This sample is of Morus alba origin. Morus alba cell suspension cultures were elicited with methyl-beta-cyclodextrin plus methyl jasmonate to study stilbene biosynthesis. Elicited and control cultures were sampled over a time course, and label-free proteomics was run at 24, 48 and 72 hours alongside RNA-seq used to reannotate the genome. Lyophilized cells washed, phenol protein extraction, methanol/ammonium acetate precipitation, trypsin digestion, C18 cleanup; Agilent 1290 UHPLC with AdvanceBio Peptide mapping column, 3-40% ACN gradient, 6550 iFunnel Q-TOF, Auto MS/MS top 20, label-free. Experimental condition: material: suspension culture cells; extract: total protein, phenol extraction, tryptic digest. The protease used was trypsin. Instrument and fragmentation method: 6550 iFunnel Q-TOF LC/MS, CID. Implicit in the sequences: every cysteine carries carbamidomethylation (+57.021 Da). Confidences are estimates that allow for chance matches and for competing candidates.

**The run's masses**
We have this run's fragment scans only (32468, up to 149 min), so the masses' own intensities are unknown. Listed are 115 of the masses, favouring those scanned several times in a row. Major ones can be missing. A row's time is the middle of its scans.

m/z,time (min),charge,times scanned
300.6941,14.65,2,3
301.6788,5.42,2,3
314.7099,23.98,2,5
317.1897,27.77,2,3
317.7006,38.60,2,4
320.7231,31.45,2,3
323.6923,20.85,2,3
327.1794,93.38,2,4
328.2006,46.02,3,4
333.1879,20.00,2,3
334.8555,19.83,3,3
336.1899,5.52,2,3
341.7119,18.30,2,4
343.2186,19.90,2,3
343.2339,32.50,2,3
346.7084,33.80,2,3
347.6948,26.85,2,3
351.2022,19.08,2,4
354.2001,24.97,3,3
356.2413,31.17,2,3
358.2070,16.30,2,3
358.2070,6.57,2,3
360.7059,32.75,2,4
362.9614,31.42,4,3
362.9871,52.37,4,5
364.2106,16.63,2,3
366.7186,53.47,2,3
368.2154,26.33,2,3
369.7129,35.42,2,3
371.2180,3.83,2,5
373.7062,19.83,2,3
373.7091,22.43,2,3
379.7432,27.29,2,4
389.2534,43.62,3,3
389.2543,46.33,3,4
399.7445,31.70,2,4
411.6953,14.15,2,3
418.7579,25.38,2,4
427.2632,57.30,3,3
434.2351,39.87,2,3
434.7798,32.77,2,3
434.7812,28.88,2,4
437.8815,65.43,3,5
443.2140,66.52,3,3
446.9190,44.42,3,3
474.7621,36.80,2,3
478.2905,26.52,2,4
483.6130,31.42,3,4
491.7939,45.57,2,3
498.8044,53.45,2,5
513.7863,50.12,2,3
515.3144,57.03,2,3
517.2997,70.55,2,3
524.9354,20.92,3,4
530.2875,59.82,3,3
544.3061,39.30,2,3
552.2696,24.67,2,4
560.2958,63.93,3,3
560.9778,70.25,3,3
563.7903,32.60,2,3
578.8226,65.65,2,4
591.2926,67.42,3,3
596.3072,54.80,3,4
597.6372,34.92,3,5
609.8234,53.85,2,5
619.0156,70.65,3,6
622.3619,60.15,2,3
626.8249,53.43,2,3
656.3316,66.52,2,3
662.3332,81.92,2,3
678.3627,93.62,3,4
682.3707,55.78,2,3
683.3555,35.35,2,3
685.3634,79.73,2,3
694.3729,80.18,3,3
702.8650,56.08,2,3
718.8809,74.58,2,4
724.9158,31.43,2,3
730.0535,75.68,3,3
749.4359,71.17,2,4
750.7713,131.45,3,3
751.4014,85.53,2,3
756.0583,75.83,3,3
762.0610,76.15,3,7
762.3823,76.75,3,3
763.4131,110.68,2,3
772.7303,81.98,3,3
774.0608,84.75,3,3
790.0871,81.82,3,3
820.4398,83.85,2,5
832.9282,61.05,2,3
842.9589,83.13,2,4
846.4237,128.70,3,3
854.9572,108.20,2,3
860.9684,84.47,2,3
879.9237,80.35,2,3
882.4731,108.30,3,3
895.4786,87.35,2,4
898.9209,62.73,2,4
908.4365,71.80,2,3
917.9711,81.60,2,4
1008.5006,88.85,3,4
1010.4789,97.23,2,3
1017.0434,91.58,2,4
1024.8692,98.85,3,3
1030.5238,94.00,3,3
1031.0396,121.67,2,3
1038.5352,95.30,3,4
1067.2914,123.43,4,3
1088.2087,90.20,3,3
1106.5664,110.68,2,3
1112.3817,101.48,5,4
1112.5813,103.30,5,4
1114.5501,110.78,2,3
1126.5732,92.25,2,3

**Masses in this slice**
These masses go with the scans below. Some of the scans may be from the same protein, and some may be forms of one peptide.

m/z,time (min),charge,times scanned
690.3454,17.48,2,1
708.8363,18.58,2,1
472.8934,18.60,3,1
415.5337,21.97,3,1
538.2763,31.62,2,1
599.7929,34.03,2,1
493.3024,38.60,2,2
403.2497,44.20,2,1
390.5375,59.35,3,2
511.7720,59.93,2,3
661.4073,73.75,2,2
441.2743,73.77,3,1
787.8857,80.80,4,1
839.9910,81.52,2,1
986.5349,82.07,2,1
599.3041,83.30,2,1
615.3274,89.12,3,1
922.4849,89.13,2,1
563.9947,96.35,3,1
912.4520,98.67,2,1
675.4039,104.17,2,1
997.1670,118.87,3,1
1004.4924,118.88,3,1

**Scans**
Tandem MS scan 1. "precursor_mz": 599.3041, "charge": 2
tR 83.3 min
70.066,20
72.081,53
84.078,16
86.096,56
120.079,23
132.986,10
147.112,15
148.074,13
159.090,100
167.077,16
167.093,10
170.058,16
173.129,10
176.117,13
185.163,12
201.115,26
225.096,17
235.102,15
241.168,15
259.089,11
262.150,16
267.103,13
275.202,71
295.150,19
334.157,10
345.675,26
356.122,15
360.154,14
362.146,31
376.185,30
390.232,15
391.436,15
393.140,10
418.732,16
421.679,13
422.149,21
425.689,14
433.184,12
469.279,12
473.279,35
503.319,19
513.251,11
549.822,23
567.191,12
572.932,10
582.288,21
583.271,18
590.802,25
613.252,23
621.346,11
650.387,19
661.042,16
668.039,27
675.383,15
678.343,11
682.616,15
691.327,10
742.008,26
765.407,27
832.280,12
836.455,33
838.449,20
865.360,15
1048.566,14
Potential peptides:
- [+27.9949]-FWADFIDKK - 0.85
- none of these - 0.15
Source protein: Glutathione S-transferase (L484_002960, W9RU43, Morus notabilis)
Interpreted peaks:
| m/z | ion |
|---|---|
| 86.096 | imm L/I |
| 120.079 | imm F |
| 147.112 | y1 |
| 148.074 | a1 |
| 159.090 | imm W |
| 275.202 | y2 |
| 334.157 | a2 |
| 362.146 | b2 |
| 376.185 | internal DFI |
| 390.232 | y3 |
| 418.732 | y7²⁺ |
| 433.184 | b3 |
| 503.319 | y4 |
| 650.387 | y5 |
| 765.407 | y6 |
| 836.455 | y7 |

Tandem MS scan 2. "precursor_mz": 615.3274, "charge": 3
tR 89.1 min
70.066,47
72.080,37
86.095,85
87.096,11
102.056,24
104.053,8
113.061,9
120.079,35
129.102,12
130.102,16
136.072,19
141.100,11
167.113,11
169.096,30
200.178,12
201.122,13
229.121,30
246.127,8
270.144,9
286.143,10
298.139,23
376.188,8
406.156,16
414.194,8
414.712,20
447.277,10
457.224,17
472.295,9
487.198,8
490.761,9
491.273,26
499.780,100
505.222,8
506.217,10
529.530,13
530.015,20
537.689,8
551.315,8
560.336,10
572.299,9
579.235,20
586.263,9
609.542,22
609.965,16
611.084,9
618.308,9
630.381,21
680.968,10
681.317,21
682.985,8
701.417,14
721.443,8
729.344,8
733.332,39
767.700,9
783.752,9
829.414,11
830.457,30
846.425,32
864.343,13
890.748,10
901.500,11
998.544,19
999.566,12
Potential peptides:
- VEVEEFLPAEAAIDAIK - 0.99
Source protein: inorganic diphosphatase (L484_026756, W9SD68, Morus notabilis)
Interpreted peaks:
| m/z | ion |
|---|---|
| 70.066 | imm P |
| 72.080 | imm V |
| 86.095 | imm L/I |
| 102.056 | imm E |
| 120.079 | imm F |
| 129.102 | y1-H2O |
| 141.100 | internal PA-CO |
| 169.096 | internal PA |
| 201.122 | a2 |
| 229.121 | b2 |
| 298.139 | internal PAE |
| 457.224 | b4 |
| 491.273 | y10-NH3²⁺ |
| 499.780 | y10²⁺ |
| 586.263 | b5 |
| 630.381 | y6 |
| 701.417 | y7 |
| 733.332 | b6 |
| 830.457 | y8 |
| 846.425 | b7 |
| 901.500 | y9 |
| 998.544 | y10 |

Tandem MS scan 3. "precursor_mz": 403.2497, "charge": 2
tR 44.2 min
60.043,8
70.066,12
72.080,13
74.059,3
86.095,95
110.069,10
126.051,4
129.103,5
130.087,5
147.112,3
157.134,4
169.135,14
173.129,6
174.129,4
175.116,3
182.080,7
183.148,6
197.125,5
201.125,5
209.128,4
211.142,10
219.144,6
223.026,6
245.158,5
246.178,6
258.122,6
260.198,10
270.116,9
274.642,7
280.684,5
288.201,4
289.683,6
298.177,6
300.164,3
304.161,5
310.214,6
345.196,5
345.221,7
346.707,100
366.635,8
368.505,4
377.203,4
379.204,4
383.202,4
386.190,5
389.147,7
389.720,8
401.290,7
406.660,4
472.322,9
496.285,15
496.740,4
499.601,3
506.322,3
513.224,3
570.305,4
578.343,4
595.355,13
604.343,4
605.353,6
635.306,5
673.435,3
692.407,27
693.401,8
Potential peptides:
- IPVLIHN - 0.98
Source protein: Glutathione S-transferase (L484_002960, W9RU43, Morus notabilis)
Interpreted peaks:
| m/z | ion |
|---|---|
| 70.066 | imm P |
| 72.080 | imm V |
| 86.095 | imm L/I |
| 110.069 | imm H |
| 183.148 | a2 |
| 211.142 | b2 |
| 270.116 | y2 |
| 298.177 | y5²⁺ |
| 310.214 | b3 |
| 346.707 | y6²⁺ |
| 383.202 | y3 |
| 496.285 | y4 |
| 595.355 | y5 |
| 673.435 | b6 |
| 692.407 | y6 |

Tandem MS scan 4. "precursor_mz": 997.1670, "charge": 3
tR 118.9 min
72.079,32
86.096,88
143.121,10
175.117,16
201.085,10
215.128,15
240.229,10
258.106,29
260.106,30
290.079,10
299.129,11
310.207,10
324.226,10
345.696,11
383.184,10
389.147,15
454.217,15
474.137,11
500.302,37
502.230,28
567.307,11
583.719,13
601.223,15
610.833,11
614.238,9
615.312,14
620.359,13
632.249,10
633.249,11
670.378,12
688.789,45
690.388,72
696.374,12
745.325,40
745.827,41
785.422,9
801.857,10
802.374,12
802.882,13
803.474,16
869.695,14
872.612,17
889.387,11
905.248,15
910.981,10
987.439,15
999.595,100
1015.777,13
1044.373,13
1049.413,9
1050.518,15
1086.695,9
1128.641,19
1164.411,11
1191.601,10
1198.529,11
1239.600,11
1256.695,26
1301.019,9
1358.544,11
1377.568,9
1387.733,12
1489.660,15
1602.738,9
Potential peptides:
- TLCEDSDPMDVLILMQEPVLPGTFLR - 0.90
Source protein: inorganic diphosphatase (L484_026756, W9SD68, Morus notabilis)
Interpreted peaks:
| m/z | ion |
|---|---|
| 72.079 | imm V |
| 86.096 | imm L/I |
| 175.117 | y1 |
| 258.106 | internal QE |
| 260.106 | internal MQ |
| 290.079 | internal CE |
| 345.696 | y6²⁺ |
| 389.147 | internal MQE |
| 500.302 | y9²⁺ |
| 502.230 | internal LMQE |
| 601.223 | b5-H2O |
| 690.388 | y6 |
| 803.474 | y7 |
| 999.595 | y9 |
| 1128.641 | y10 |
| 1164.411 | b10 |
| 1256.695 | y11 |
| 1358.544 | b12-H2O |
| 1387.733 | y12 |
| 1489.660 | b13 |
| 1602.738 | b14 |

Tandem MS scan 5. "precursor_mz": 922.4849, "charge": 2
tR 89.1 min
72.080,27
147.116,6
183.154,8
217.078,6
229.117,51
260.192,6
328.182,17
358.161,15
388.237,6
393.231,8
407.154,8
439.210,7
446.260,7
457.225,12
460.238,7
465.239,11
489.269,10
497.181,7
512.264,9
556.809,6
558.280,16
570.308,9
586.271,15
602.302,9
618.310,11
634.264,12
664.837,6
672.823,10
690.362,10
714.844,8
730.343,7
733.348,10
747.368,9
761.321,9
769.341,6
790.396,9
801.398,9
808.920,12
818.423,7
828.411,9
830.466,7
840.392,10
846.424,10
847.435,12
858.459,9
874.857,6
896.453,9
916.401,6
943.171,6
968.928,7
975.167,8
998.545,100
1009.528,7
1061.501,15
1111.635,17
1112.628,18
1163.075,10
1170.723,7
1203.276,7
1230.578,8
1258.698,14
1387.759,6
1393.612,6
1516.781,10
Same neutral mass as scan 2, at another charge and at about the same time. Shared peaks include scan 2's b2, b4, b5, b6, b7, y8 and y10.
Potential peptides:
- VEVEEFLPAEAAIDAIK - 0.99
Source protein: inorganic diphosphatase (L484_026756, W9SD68, Morus notabilis)
Interpreted peaks:
| m/z | ion |
|---|---|
| 72.080 | imm V |
| 229.117 | b2 |
| 260.192 | y2 |
| 328.182 | b3 |
| 358.161 | internal EVE |
| 439.210 | b4-H2O |
| 446.260 | y4 |
| 457.225 | b4 |
| 586.271 | b5 |
| 733.348 | b6 |
| 818.423 | a7 |
| 828.411 | b7-H2O |
| 830.466 | y8 |
| 846.424 | b7 |
| 998.545 | y10 |
| 1111.635 | y11 |
| 1258.698 | y12 |
| 1387.759 | y13 |
| 1516.781 | y14 |

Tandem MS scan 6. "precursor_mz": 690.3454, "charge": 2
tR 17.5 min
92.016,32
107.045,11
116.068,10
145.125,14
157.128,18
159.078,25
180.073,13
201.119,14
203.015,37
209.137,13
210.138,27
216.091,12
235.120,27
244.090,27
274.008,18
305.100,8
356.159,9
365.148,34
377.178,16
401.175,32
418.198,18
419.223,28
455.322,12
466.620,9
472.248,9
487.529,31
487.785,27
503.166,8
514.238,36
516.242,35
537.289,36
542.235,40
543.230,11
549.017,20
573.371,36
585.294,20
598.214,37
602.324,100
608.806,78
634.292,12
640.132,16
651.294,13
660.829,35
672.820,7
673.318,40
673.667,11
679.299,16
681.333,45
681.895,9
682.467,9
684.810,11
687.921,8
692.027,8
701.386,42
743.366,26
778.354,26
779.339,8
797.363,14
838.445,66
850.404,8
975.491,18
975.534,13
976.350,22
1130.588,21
Potential peptides:
- YSGPHHVALNER - 0.90
Source protein: inorganic diphosphatase (L484_026756, W9SD68, Morus notabilis)
Interpreted peaks:
| m/z | ion |
|---|---|
| 401.175 | y3-NH3 |
| 418.198 | y3 |
| 514.238 | a5 |
| 542.235 | b5 |
| 585.294 | y5-NH3 |
| 602.324 | y5 |
| 608.806 | y11²⁺ |
| 651.294 | a6 |
| 679.299 | b6 |
| 681.333 | p-H2O²⁺ |
| 701.386 | y6 |
| 778.354 | b7 |
| 838.445 | y7 |
| 975.491 | y8 |

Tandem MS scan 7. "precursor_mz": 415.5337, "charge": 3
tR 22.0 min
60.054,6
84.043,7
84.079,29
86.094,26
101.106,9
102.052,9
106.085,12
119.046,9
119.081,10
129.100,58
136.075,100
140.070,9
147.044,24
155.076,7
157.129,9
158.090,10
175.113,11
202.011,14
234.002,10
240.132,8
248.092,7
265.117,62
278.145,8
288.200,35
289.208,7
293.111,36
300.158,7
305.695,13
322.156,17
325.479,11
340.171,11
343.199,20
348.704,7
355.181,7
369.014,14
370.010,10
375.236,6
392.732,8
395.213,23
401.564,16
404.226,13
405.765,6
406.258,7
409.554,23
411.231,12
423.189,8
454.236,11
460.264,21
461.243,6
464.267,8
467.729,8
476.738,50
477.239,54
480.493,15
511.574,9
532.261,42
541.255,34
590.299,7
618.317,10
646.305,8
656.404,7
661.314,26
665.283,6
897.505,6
Potential peptides:
- YEYKEEDLR - 0.99
Source protein: Glutathione S-transferase (L484_002960, W9RU43, Morus notabilis)
Interpreted peaks:
| m/z | ion |
|---|---|
| 84.043 | imm E-H2O |
| 84.079 | imm K-NH3 |
| 86.094 | imm L/I |
| 101.106 | imm K |
| 136.075 | imm Y |
| 158.090 | y1-NH3 |
| 265.117 | a2 |
| 288.200 | y2 |
| 293.111 | b2 |
| 322.156 | y5-H2O²⁺ |
| 395.213 | y6²⁺ |
| 467.729 | y7-H2O²⁺ |
| 476.738 | y7²⁺ |
| 477.239 | y7²⁺ 13C |
| 532.261 | y8-H2O²⁺ |
| 541.255 | y8²⁺ |
| 661.314 | y5 |

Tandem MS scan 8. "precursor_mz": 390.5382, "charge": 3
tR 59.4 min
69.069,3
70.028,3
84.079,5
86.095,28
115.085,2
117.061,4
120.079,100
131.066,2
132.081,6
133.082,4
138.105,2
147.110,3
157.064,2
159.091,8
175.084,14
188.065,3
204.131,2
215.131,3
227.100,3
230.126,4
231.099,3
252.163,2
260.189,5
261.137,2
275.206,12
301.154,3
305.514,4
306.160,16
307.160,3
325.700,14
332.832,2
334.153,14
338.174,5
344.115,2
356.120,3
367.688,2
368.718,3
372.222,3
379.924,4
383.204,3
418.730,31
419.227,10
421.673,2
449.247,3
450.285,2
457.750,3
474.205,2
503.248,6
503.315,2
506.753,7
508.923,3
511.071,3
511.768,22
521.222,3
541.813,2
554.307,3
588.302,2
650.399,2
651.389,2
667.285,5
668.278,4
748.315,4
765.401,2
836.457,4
Compared with scan 1, the neutral mass is about 28.00 Da lighter. Shared peaks include that scan's y1, y2, y4, y5, y6, y7 and y7²⁺. Moved by the same mass: that scan's b2 to 334.153.
Potential peptides:
- FWADFIDKK - 0.99
Source protein: Glutathione S-transferase (L484_002960, W9RU43, Morus notabilis)
Interpreted peaks:
| m/z | ion |
|---|---|
| 84.079 | imm K-NH3 |
| 86.095 | imm L/I |
| 120.079 | imm F |
| 138.105 | y2²⁺ |
| 147.110 | y1 |
| 159.091 | imm W |
| 252.163 | y4²⁺ |
| 275.206 | y2 |
| 306.160 | a2 |
| 325.700 | y5²⁺ |
| 334.153 | b2 |
| 372.222 | y3-H2O |
| 383.204 | y6²⁺ |
| 418.730 | y7²⁺ |
| 503.248 | b8-H2O²⁺ |
| 503.315 | y4 |
| 511.768 | y8²⁺ |
| 650.399 | y5 |
| 667.285 | b5 |
| 765.401 | y6 |
| 836.457 | y7 |

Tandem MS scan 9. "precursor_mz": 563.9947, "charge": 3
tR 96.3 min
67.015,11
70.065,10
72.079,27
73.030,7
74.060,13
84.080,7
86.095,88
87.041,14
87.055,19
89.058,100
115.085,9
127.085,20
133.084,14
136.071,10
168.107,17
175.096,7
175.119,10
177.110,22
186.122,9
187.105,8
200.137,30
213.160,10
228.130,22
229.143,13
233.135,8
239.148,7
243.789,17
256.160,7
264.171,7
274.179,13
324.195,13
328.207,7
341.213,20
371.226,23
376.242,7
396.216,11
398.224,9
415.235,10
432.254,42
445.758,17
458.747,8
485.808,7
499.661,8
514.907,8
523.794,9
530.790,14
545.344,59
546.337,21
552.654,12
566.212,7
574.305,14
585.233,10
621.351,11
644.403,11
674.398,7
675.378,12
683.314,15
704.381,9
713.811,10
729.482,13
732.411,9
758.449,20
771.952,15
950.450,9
Potential peptides:
- NLLSVAYK[+43.0058]NVIGSLR - 0.85
- none of these - 0.15
Source protein: 14-3-3e protein (A0A0G2SJA8, Morus alba)
Interpreted peaks:
| m/z | ion |
|---|---|
| 72.079 | imm V |
| 86.095 | imm L/I |
| 87.055 | a1 |
| 175.119 | y1 |
| 200.137 | a2 |
| 228.130 | b2 |
| 264.171 | y5-H2O²⁺ |
| 324.195 | b3-NH3 |
| 341.213 | b3 |
| 371.226 | internal LSVA |
| 415.235 | y4-NH3 |
| 432.254 | y4 |
| 523.794 | b9²⁺ |
| 545.344 | y5 |
| 621.351 | b11-NH3²⁺ |
| 644.403 | y6 |
| 675.378 | y12²⁺ |
| 758.449 | y7 |

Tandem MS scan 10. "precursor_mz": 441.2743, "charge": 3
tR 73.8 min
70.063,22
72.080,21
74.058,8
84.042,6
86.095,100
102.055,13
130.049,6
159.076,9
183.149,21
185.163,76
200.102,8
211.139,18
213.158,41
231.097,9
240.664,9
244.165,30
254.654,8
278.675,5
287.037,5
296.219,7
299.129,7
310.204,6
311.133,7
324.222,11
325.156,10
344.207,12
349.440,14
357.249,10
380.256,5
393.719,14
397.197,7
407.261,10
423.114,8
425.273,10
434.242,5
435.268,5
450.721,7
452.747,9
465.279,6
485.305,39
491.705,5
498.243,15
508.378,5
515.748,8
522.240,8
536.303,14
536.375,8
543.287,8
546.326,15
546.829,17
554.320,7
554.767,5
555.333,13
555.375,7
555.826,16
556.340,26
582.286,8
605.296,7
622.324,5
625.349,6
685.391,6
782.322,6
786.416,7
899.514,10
Potential peptides:
- LVPLLTEAGALPK - 0.99
Source protein: Glutaredoxin (X2C0H0, Morus alba)
Interpreted peaks:
| m/z | ion |
|---|---|
| 70.063 | imm P |
| 72.080 | imm V |
| 74.058 | y1²⁺ |
| 86.095 | imm L/I |
| 102.055 | imm E |
| 185.163 | a2 |
| 200.102 | internal AGA |
| 213.158 | b2 |
| 231.097 | internal TE |
| 244.165 | y2 |
| 278.675 | y6²⁺ |
| 357.249 | y3 |
| 393.719 | y8²⁺ |
| 425.273 | internal PLLT |
| 435.268 | p-H2O³⁺ |
| 485.305 | y5 |
| 536.375 | b5 |
| 546.326 | y11-H2O²⁺ |
| 546.829 | y11-H2O²⁺ 13C |
| 555.333 | y11²⁺ |
| 556.340 | y6 |
| 625.349 | internal PLLTEA |
| 685.391 | y7 |
| 899.514 | y9 |

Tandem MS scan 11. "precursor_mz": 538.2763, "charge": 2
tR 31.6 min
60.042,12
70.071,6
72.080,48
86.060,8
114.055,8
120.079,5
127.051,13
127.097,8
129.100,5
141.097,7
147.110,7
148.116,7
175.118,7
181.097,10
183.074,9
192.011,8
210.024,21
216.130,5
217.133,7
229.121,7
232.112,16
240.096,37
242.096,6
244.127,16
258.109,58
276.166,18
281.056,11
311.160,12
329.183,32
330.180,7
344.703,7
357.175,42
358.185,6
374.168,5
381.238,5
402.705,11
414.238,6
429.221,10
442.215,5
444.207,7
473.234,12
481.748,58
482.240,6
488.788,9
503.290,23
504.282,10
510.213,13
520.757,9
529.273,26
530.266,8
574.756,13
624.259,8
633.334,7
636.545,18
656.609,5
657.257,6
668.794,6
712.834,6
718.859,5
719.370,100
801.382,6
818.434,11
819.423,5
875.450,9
Potential peptides:
- [+42.0106]-ASGVSENLTR - 0.99
Source protein: 14-3-3e protein (A0A0G2SJA8, Morus alba)
Interpreted peaks:
| m/z | ion |
|---|---|
| 72.080 | imm V |
| 86.060 | a1 |
| 114.055 | b1 |
| 175.118 | y1 |
| 183.074 | b2-H2O |
| 240.096 | b3-H2O |
| 244.127 | internal SGV |
| 258.109 | b3 |
| 276.166 | y2 |
| 329.183 | a4 |
| 357.175 | b4 |
| 429.221 | y8-H2O²⁺ |
| 444.207 | b5 |
| 473.234 | y9-NH3²⁺ |
| 481.748 | y9²⁺ |
| 503.290 | y4 |
| 529.273 | p-H2O²⁺ |
| 719.370 | y6 |
| 818.434 | y7 |
| 875.450 | y8 |

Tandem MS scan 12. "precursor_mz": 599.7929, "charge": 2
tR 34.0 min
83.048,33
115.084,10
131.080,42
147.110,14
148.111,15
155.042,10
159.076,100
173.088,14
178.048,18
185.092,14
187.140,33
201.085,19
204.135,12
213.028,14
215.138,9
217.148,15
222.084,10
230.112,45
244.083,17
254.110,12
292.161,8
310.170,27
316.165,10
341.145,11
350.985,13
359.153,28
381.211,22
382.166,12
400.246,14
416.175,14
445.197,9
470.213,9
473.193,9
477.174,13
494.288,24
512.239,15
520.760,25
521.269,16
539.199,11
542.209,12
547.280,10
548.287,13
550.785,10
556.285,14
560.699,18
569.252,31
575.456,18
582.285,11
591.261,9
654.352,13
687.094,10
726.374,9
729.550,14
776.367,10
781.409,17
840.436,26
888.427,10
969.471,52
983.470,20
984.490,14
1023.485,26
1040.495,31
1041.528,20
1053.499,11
Potential peptides:
- SAAENTMLAYK - 0.99
Source protein: 14-3-3e protein (A0A0G2SJA8, Morus alba)
Interpreted peaks:
| m/z | ion |
|---|---|
| 131.080 | a2 |
| 147.110 | y1 |
| 159.076 | b2 |
| 201.085 | internal AE |
| 230.112 | b3 |
| 292.161 | y2-H2O |
| 310.170 | y2 |
| 316.165 | internal MLA |
| 341.145 | b4-H2O |
| 359.153 | b4 |
| 381.211 | y3 |
| 416.175 | internal AENT |
| 445.197 | a5 |
| 473.193 | b5 |
| 494.288 | y4 |
| 512.239 | y9-NH3²⁺ |
| 520.760 | y9²⁺ |
| 547.280 | y10-H2O²⁺ |
| 556.285 | y10²⁺ |
| 726.374 | y6 |
| 840.436 | y7 |
| 969.471 | y8 |
| 1023.485 | y9-NH3 |
| 1040.495 | y9 |

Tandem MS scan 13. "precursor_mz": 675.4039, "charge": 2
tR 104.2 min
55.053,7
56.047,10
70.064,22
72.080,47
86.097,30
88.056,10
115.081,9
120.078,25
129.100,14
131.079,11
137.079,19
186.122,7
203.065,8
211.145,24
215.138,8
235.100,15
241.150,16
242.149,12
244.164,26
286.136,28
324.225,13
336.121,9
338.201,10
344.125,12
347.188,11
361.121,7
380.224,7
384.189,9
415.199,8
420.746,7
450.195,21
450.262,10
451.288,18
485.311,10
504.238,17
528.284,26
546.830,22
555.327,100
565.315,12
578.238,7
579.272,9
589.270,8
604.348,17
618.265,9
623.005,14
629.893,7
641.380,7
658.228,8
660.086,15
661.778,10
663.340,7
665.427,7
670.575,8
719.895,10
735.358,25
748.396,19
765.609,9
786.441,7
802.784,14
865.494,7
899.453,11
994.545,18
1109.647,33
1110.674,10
Compared with scan 10, this peptide measures about 27.99 Da heavier. Shared peaks include scan 10's y2, y5 and y11²⁺. Moved by the same mass: scan 10's b2 to 241.150.
Potential peptides:
- [+27.9949]-LVPLLTEAGALPK - 0.85
- none of these - 0.15
Source protein: Glutaredoxin (X2C0H0, Morus alba)
Interpreted peaks:
| m/z | ion |
|---|---|
| 70.064 | imm P |
| 72.080 | imm V |
| 86.097 | imm L/I |
| 129.100 | y1-H2O |
| 241.150 | b2 |
| 242.149 | internal GAL |
| 244.164 | y2 |
| 324.225 | internal PLL |
| 338.201 | b3 |
| 450.262 | y9²⁺ |
| 451.288 | b4 |
| 485.311 | y5 |
| 555.327 | y11²⁺ |
| 665.427 | b6 |
| 786.441 | y8 |
| 865.494 | b8 |
| 1109.647 | y11 |

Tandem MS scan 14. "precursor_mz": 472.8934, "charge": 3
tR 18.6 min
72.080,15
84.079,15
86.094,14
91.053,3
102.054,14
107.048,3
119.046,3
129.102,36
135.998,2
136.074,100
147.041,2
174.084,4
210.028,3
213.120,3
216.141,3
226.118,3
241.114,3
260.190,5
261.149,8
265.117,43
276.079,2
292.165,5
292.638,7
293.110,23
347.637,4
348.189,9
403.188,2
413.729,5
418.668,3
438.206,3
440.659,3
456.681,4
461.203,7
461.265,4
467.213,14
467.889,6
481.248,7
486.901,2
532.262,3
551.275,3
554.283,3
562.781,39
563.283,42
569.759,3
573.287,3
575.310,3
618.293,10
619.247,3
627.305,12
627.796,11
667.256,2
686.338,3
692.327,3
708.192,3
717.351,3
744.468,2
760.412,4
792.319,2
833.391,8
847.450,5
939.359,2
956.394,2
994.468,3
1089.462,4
Potential peptides:
- YEYKEENLSNK - 0.99
Source protein: a variant or close relative of Glutathione S-transferase (L484_002960, W9RU43, Morus notabilis)
Interpreted peaks:
| m/z | ion |
|---|---|
| 84.079 | imm K-NH3 |
| 86.094 | imm L/I |
| 102.054 | imm E |
| 129.102 | y1-H2O |
| 136.074 | imm Y |
| 261.149 | y2 |
| 265.117 | a2 |
| 292.165 | internal YK |
| 292.638 | b4²⁺ |
| 293.110 | b2 |
| 348.189 | y3 |
| 461.265 | y4 |
| 467.213 | p-NH3³⁺ |
| 481.248 | y8²⁺ |
| 562.781 | y9²⁺ |
| 563.283 | y9²⁺ 13C |
| 569.759 | b9-H2O²⁺ |
| 575.310 | y5 |
| 618.293 | y10-H2O²⁺ |
| 627.305 | y10²⁺ |
| 686.338 | y6-H2O |
| 833.391 | y7 |
| 939.359 | b7-NH3 |
| 956.394 | b7 |

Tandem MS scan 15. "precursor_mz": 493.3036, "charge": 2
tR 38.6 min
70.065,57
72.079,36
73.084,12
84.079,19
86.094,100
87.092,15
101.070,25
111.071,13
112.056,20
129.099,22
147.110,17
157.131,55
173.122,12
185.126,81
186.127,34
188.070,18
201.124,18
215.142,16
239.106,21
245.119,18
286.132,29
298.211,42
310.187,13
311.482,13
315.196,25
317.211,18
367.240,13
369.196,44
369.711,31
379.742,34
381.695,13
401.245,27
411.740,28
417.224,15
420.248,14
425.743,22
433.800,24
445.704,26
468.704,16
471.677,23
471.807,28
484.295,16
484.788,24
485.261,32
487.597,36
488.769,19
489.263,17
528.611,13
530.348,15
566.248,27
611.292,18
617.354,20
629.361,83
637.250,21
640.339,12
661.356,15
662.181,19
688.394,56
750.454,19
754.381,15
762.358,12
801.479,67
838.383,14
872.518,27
Potential peptides:
- IALAEK[+43.0058]GIK - 0.90
Source protein: Glutathione S-transferase (L484_002960, W9RU43, Morus notabilis)
Interpreted peaks:
| m/z | ion |
|---|---|
| 84.079 | imm K-NH3 |
| 86.094 | imm L/I |
| 147.110 | y1 |
| 157.131 | a2 |
| 185.126 | b2 |
| 298.211 | b3 |
| 317.211 | y3 |
| 401.245 | y7²⁺ |
| 411.740 | b8-NH3²⁺ |
| 420.248 | b8²⁺ |
| 484.295 | p-H2O²⁺ |
| 484.788 | p-NH3²⁺ |
| 617.354 | y5 |
| 688.394 | y6 |
| 801.479 | y7 |
| 872.518 | y8 |

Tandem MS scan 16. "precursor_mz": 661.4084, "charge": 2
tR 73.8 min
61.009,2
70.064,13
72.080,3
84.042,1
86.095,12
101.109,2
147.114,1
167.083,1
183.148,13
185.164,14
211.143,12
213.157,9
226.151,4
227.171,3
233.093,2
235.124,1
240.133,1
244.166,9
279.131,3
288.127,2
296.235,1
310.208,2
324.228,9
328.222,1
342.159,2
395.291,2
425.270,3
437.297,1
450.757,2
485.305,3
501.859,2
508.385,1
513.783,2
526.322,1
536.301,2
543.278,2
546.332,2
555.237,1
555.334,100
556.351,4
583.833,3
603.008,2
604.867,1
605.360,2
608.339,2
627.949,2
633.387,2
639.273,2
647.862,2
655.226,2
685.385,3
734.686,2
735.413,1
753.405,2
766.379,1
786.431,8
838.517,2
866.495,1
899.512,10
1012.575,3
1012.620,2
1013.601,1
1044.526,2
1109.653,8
Same neutral mass as scan 10, at another charge and at about the same time. Shared peaks include that scan's b2, y2, y5, y6, y7, y9 and y11²⁺.
Potential peptides:
- LVPLLTEAGALPK - 0.99
Source protein: Glutaredoxin (X2C0H0, Morus alba)
Interpreted peaks:
| m/z | ion |
|---|---|
| 70.064 | imm P |
| 72.080 | imm V |
| 86.095 | imm L/I |
| 147.114 | y1 |
| 183.148 | internal PL-CO |
| 185.164 | a2 |
| 211.143 | internal PL |
| 213.157 | b2 |
| 244.166 | y2 |
| 310.208 | b3 |
| 324.228 | internal PLL |
| 328.222 | internal LLT |
| 485.305 | y5 |
| 546.332 | y11-H2O²⁺ |
| 555.334 | y11²⁺ |
| 556.351 | y6 |
| 604.867 | y12²⁺ |
| 685.385 | y7 |
| 786.431 | y8 |
| 899.512 | y9 |
| 1012.620 | y10 |
| 1109.653 | y11 |

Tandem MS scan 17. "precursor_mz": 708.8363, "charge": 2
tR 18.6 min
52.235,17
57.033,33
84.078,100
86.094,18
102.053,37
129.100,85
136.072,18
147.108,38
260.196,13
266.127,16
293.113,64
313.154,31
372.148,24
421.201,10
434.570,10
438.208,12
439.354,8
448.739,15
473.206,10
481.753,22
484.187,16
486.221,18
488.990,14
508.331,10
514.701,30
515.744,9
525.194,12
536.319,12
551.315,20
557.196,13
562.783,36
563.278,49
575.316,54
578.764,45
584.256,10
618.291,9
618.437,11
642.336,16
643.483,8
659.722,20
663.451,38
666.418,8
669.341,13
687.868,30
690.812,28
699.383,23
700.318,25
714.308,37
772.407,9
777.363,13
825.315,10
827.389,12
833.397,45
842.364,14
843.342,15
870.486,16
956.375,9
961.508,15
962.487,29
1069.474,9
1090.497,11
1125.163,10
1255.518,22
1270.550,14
The same neutral mass as scan 14, at another charge and at about the same time. Recurring here: scan 14's b2, y5, y7 and y9²⁺.
Potential peptides:
- YEYKEENLSNK - 0.99
Source protein: a variant or close relative of Glutathione S-transferase (L484_002960, W9RU43, Morus notabilis)
Interpreted peaks:
| m/z | ion |
|---|---|
| 86.094 | imm L/I |
| 293.113 | b2 |
| 486.221 | internal EENL |
| 562.783 | y9²⁺ |
| 575.316 | y5 |
| 578.764 | b9²⁺ |
| 618.291 | y10-H2O²⁺ |
| 700.318 | p-NH3²⁺ |
| 825.315 | b6-NH3 |
| 833.397 | y7 |
| 842.364 | b6 |
| 961.508 | y8 |
| 1069.474 | b8 |
| 1270.550 | b10 |

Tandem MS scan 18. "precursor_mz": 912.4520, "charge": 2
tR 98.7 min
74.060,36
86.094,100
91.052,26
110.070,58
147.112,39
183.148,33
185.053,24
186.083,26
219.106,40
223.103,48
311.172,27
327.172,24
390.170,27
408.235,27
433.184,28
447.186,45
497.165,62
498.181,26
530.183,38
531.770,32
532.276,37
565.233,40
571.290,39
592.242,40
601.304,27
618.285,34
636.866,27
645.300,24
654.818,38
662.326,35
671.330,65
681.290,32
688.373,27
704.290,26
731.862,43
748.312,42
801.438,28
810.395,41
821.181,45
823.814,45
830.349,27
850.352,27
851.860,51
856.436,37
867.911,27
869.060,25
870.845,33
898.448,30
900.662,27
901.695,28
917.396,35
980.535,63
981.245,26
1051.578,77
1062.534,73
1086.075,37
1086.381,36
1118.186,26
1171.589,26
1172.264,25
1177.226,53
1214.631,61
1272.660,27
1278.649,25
Potential peptides:
- YSMDLYASYIIESLR - 0.70
- none of these - 0.30
Source protein: inorganic diphosphatase (L484_026756, W9SD68, Morus notabilis), if the peptide is right
Interpreted peaks:
| m/z | ion |
|---|---|
| 86.094 | imm L/I |
| 497.165 | b4 |
| 592.242 | b5-H2O |
| 980.535 | y8 |
| 1051.578 | y9 |
| 1214.631 | y10 |

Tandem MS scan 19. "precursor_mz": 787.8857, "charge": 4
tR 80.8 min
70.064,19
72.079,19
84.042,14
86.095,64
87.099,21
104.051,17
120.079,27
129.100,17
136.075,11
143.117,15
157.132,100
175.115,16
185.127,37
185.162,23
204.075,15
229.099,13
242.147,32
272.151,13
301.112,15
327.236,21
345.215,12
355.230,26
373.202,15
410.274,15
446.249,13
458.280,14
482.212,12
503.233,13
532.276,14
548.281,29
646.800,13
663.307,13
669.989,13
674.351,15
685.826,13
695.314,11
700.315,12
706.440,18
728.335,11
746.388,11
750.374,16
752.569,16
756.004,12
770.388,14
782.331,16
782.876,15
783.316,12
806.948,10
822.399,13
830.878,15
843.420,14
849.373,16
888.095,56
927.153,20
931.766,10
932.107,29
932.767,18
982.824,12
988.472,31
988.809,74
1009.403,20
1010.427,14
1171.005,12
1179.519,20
Potential peptides:
- AIGLMPMLDQGEKDDKIIAVCADDPEFR picked at isotope +1 - 0.90
Source protein: inorganic diphosphatase (L484_026756, W9SD68, Morus notabilis)
Interpreted peaks:
| m/z | ion |
|---|---|
| 70.064 | imm P |
| 72.079 | imm V |
| 86.095 | imm L/I |
| 104.051 | imm M |
| 120.079 | imm F |
| 157.132 | a2 |
| 185.127 | b2 |
| 229.099 | internal MP |
| 242.147 | b3 |
| 301.112 | internal DQG |
| 327.236 | a4 |
| 355.230 | b4 |
| 548.281 | y4 |
| 646.800 | y11²⁺ |
| 663.307 | y5 |
| 750.374 | b14²⁺ |
| 849.373 | y7 |
| 888.095 | y23³⁺ |
| 931.766 | y24³⁺ |
| 932.107 | y24³⁺ 13C |
| 988.472 | y26³⁺ |
| 988.809 | y26³⁺ 13C |
| 1009.403 | y8 |
| 1179.519 | y10 |

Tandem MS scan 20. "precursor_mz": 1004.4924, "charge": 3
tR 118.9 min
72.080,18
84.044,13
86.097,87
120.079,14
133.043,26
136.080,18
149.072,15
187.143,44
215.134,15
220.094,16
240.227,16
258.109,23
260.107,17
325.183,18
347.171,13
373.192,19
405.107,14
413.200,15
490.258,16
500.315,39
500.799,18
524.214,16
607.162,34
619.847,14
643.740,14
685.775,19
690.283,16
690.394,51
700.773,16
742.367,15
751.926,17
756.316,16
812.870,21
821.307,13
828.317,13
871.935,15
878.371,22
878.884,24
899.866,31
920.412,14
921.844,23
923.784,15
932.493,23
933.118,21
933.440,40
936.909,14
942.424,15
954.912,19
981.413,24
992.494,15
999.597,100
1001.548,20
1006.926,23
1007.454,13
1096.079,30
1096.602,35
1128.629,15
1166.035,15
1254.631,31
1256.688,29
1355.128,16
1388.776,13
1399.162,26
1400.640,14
Potential peptides:
- TLCEDSDPMDVLILMQEPVLPGTFLR with a sodium ion in place of a proton (+21.982 Da); the site is not settled - 0.40
- none of these - 0.60
Source protein: inorganic diphosphatase (L484_026756, W9SD68, Morus notabilis), if the peptide is right
Interpreted peaks:
| m/z | ion |
|---|---|
| 72.080 | imm V |
| 84.044 | imm E-H2O |
| 86.097 | imm L/I |
| 120.079 | imm F |
| 133.043 | imm C(cam) |
| 187.143 | a2 |
| 347.171 | a3 |
| 373.192 | internal LMQ |
| 405.107 | internal CED |
| 619.847 | y11-H2O²⁺ |
| 690.394 | y6 |
| 821.307 | b7 |
| 999.597 | y9 |
| 1096.079 | y19²⁺ |
| 1128.629 | y10 |
| 1254.631 | y22²⁺ |
| 1256.688 | y11 |
| 1399.162 | y24²⁺ |

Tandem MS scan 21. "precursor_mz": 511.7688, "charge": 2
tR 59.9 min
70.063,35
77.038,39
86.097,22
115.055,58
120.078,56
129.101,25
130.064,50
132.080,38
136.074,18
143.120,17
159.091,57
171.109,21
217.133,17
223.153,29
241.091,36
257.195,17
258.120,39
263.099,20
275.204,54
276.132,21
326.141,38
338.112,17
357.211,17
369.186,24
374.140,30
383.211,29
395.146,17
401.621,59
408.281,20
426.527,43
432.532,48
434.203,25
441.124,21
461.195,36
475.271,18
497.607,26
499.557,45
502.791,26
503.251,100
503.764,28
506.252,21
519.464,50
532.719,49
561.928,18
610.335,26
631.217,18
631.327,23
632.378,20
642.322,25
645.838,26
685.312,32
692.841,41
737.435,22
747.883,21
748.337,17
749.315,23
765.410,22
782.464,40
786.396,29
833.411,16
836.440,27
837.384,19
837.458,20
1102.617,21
Potential peptides: unidentified

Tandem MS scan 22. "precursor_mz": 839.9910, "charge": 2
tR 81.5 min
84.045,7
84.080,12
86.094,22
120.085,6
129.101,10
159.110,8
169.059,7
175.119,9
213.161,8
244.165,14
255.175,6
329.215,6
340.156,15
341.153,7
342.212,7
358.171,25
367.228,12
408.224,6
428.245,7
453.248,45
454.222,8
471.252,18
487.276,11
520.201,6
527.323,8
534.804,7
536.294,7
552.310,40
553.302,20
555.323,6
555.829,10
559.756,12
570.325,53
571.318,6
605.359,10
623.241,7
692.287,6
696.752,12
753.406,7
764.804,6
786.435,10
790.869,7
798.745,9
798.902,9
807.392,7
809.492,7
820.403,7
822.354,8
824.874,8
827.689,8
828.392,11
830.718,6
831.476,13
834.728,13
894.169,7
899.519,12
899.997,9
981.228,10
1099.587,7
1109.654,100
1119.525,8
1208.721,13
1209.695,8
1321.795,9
Potential peptides:
- [+43.0058]-EGKLVPLLTEAGALPK - 0.20
- EGK[+43.0058]LVPLLTEAGALPK - 0.20
- none of these - 0.60
The peaks do not settle the modification site.
Source protein: Glutaredoxin (X2C0H0, Morus alba), if the peptide is right
Interpreted peaks (best match):
| m/z | ion |
|---|---|
| 84.045 | imm E-H2O |
| 84.080 | imm K-NH3 |
| 129.101 | y1-H2O |
| 213.161 | internal LV |
| 244.165 | y2 |
| 358.171 | b3 |
| 453.248 | b4-H2O |
| 471.252 | b4 |
| 552.310 | b5-H2O |
| 553.302 | b5-NH3 |
| 570.325 | b5 |
| 786.435 | y8 |
| 831.476 | p-NH3²⁺ |
| 899.519 | y9 |
| 1109.654 | y11 |
| 1208.721 | y12 |
| 1321.795 | y13 |

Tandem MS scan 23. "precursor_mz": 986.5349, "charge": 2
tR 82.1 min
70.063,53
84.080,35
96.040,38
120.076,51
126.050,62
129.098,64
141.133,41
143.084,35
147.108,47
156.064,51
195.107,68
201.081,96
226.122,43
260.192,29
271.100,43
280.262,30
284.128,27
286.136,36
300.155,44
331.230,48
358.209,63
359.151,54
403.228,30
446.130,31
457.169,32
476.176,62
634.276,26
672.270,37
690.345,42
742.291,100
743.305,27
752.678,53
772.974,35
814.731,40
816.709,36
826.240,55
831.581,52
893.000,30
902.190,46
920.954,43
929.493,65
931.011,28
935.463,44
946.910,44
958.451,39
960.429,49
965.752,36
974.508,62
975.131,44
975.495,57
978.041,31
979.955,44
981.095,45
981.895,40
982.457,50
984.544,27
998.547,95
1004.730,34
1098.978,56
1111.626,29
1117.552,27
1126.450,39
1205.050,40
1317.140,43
Relative to scan 5, this peptide measures about 128.10 Da heavier. Shared peaks include that scan's y2, y10 and y11. Moved by the same mass: that scan's b7 to 974.508 (b8 here).
Potential peptides:
- KVEVEEFLPAEAAIDAIK - 0.60
- none of these - 0.40
Source protein: inorganic diphosphatase (L484_026756, W9SD68, Morus notabilis), if the peptide is right
Interpreted peaks:
| m/z | ion |
|---|---|
| 70.063 | imm P |
| 84.080 | imm K-NH3 |
| 260.192 | y2 |
| 331.230 | y3 |
| 974.508 | b8 |
| 998.547 | y10 |
| 1111.626 | y11 |

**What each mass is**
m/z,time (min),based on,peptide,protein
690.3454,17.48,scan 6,YSGPHHVALNER,inorganic diphosphatase (W9SD68)
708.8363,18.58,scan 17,YEYKEENLSNK,a variant or close relative of Glutathione S-transferase (W9RU43)
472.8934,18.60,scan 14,YEYKEENLSNK,a variant or close relative of Glutathione S-transferase (W9RU43)
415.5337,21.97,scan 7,YEYKEEDLR,Glutathione S-transferase (W9RU43)
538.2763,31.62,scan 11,[+42.0106]-ASGVSENLTR,14-3-3e protein (A0A0G2SJA8)
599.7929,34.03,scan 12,SAAENTMLAYK,14-3-3e protein (A0A0G2SJA8)
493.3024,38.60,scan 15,IALAEK[+43.0058]GIK,Glutathione S-transferase (W9RU43)
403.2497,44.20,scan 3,IPVLIHN,Glutathione S-transferase (W9RU43)
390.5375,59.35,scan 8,FWADFIDKK,Glutathione S-transferase (W9RU43)
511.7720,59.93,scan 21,unassigned,-
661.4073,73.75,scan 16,LVPLLTEAGALPK,Glutaredoxin (X2C0H0)
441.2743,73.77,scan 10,LVPLLTEAGALPK,Glutaredoxin (X2C0H0)
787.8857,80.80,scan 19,AIGLMPMLDQGEKDDKIIAVCADDPEFR picked at isotope +1,inorganic diphosphatase (W9SD68)
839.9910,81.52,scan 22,[+43.0058]-EGKLVPLLTEAGALPK (only a guess),"Glutaredoxin (X2C0H0), if the peptide is right"
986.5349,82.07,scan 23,KVEVEEFLPAEAAIDAIK (uncertain),"inorganic diphosphatase (W9SD68), if the peptide is right"
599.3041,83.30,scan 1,[+27.9949]-FWADFIDKK,Glutathione S-transferase (W9RU43)
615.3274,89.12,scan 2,VEVEEFLPAEAAIDAIK,inorganic diphosphatase (W9SD68)
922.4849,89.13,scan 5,VEVEEFLPAEAAIDAIK,inorganic diphosphatase (W9SD68)
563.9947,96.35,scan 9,NLLSVAYK[+43.0058]NVIGSLR,14-3-3e protein (A0A0G2SJA8)
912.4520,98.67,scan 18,YSMDLYASYIIESLR (uncertain),"inorganic diphosphatase (W9SD68), if the peptide is right"
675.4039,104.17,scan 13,[+27.9949]-LVPLLTEAGALPK,Glutaredoxin (X2C0H0)
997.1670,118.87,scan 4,TLCEDSDPMDVLILMQEPVLPGTFLR,inorganic diphosphatase (W9SD68)
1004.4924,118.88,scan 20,TLCEDSDPMDVLILMQEPVLPGTFLR with a sodium ion in place of a proton (+21.982 Da) (unlocalised) (only a guess),"inorganic diphosphatase (W9SD68), if the peptide is right"

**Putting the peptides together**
- Scans 1, 3, 7, 8, 14, 15 and 17: 5 peptides of Glutathione S-transferase (L484_002960, W9RU43, Morus notabilis) or of its close relatives.
- Scans 2, 4, 5, 6 and 19: 4 peptides of inorganic diphosphatase (L484_026756, W9SD68, Morus notabilis). These scans cover residues 12-23, 101-126, 129-156 and 195-211 of its 227 residues. Scans 18, 20 and 23 may belong here too.
- Scans 9, 11 and 12: 3 peptides of 14-3-3e protein (A0A0G2SJA8, Morus alba). These scans cover residues 2-11, 58-72 and 158-168 of its 263 residues.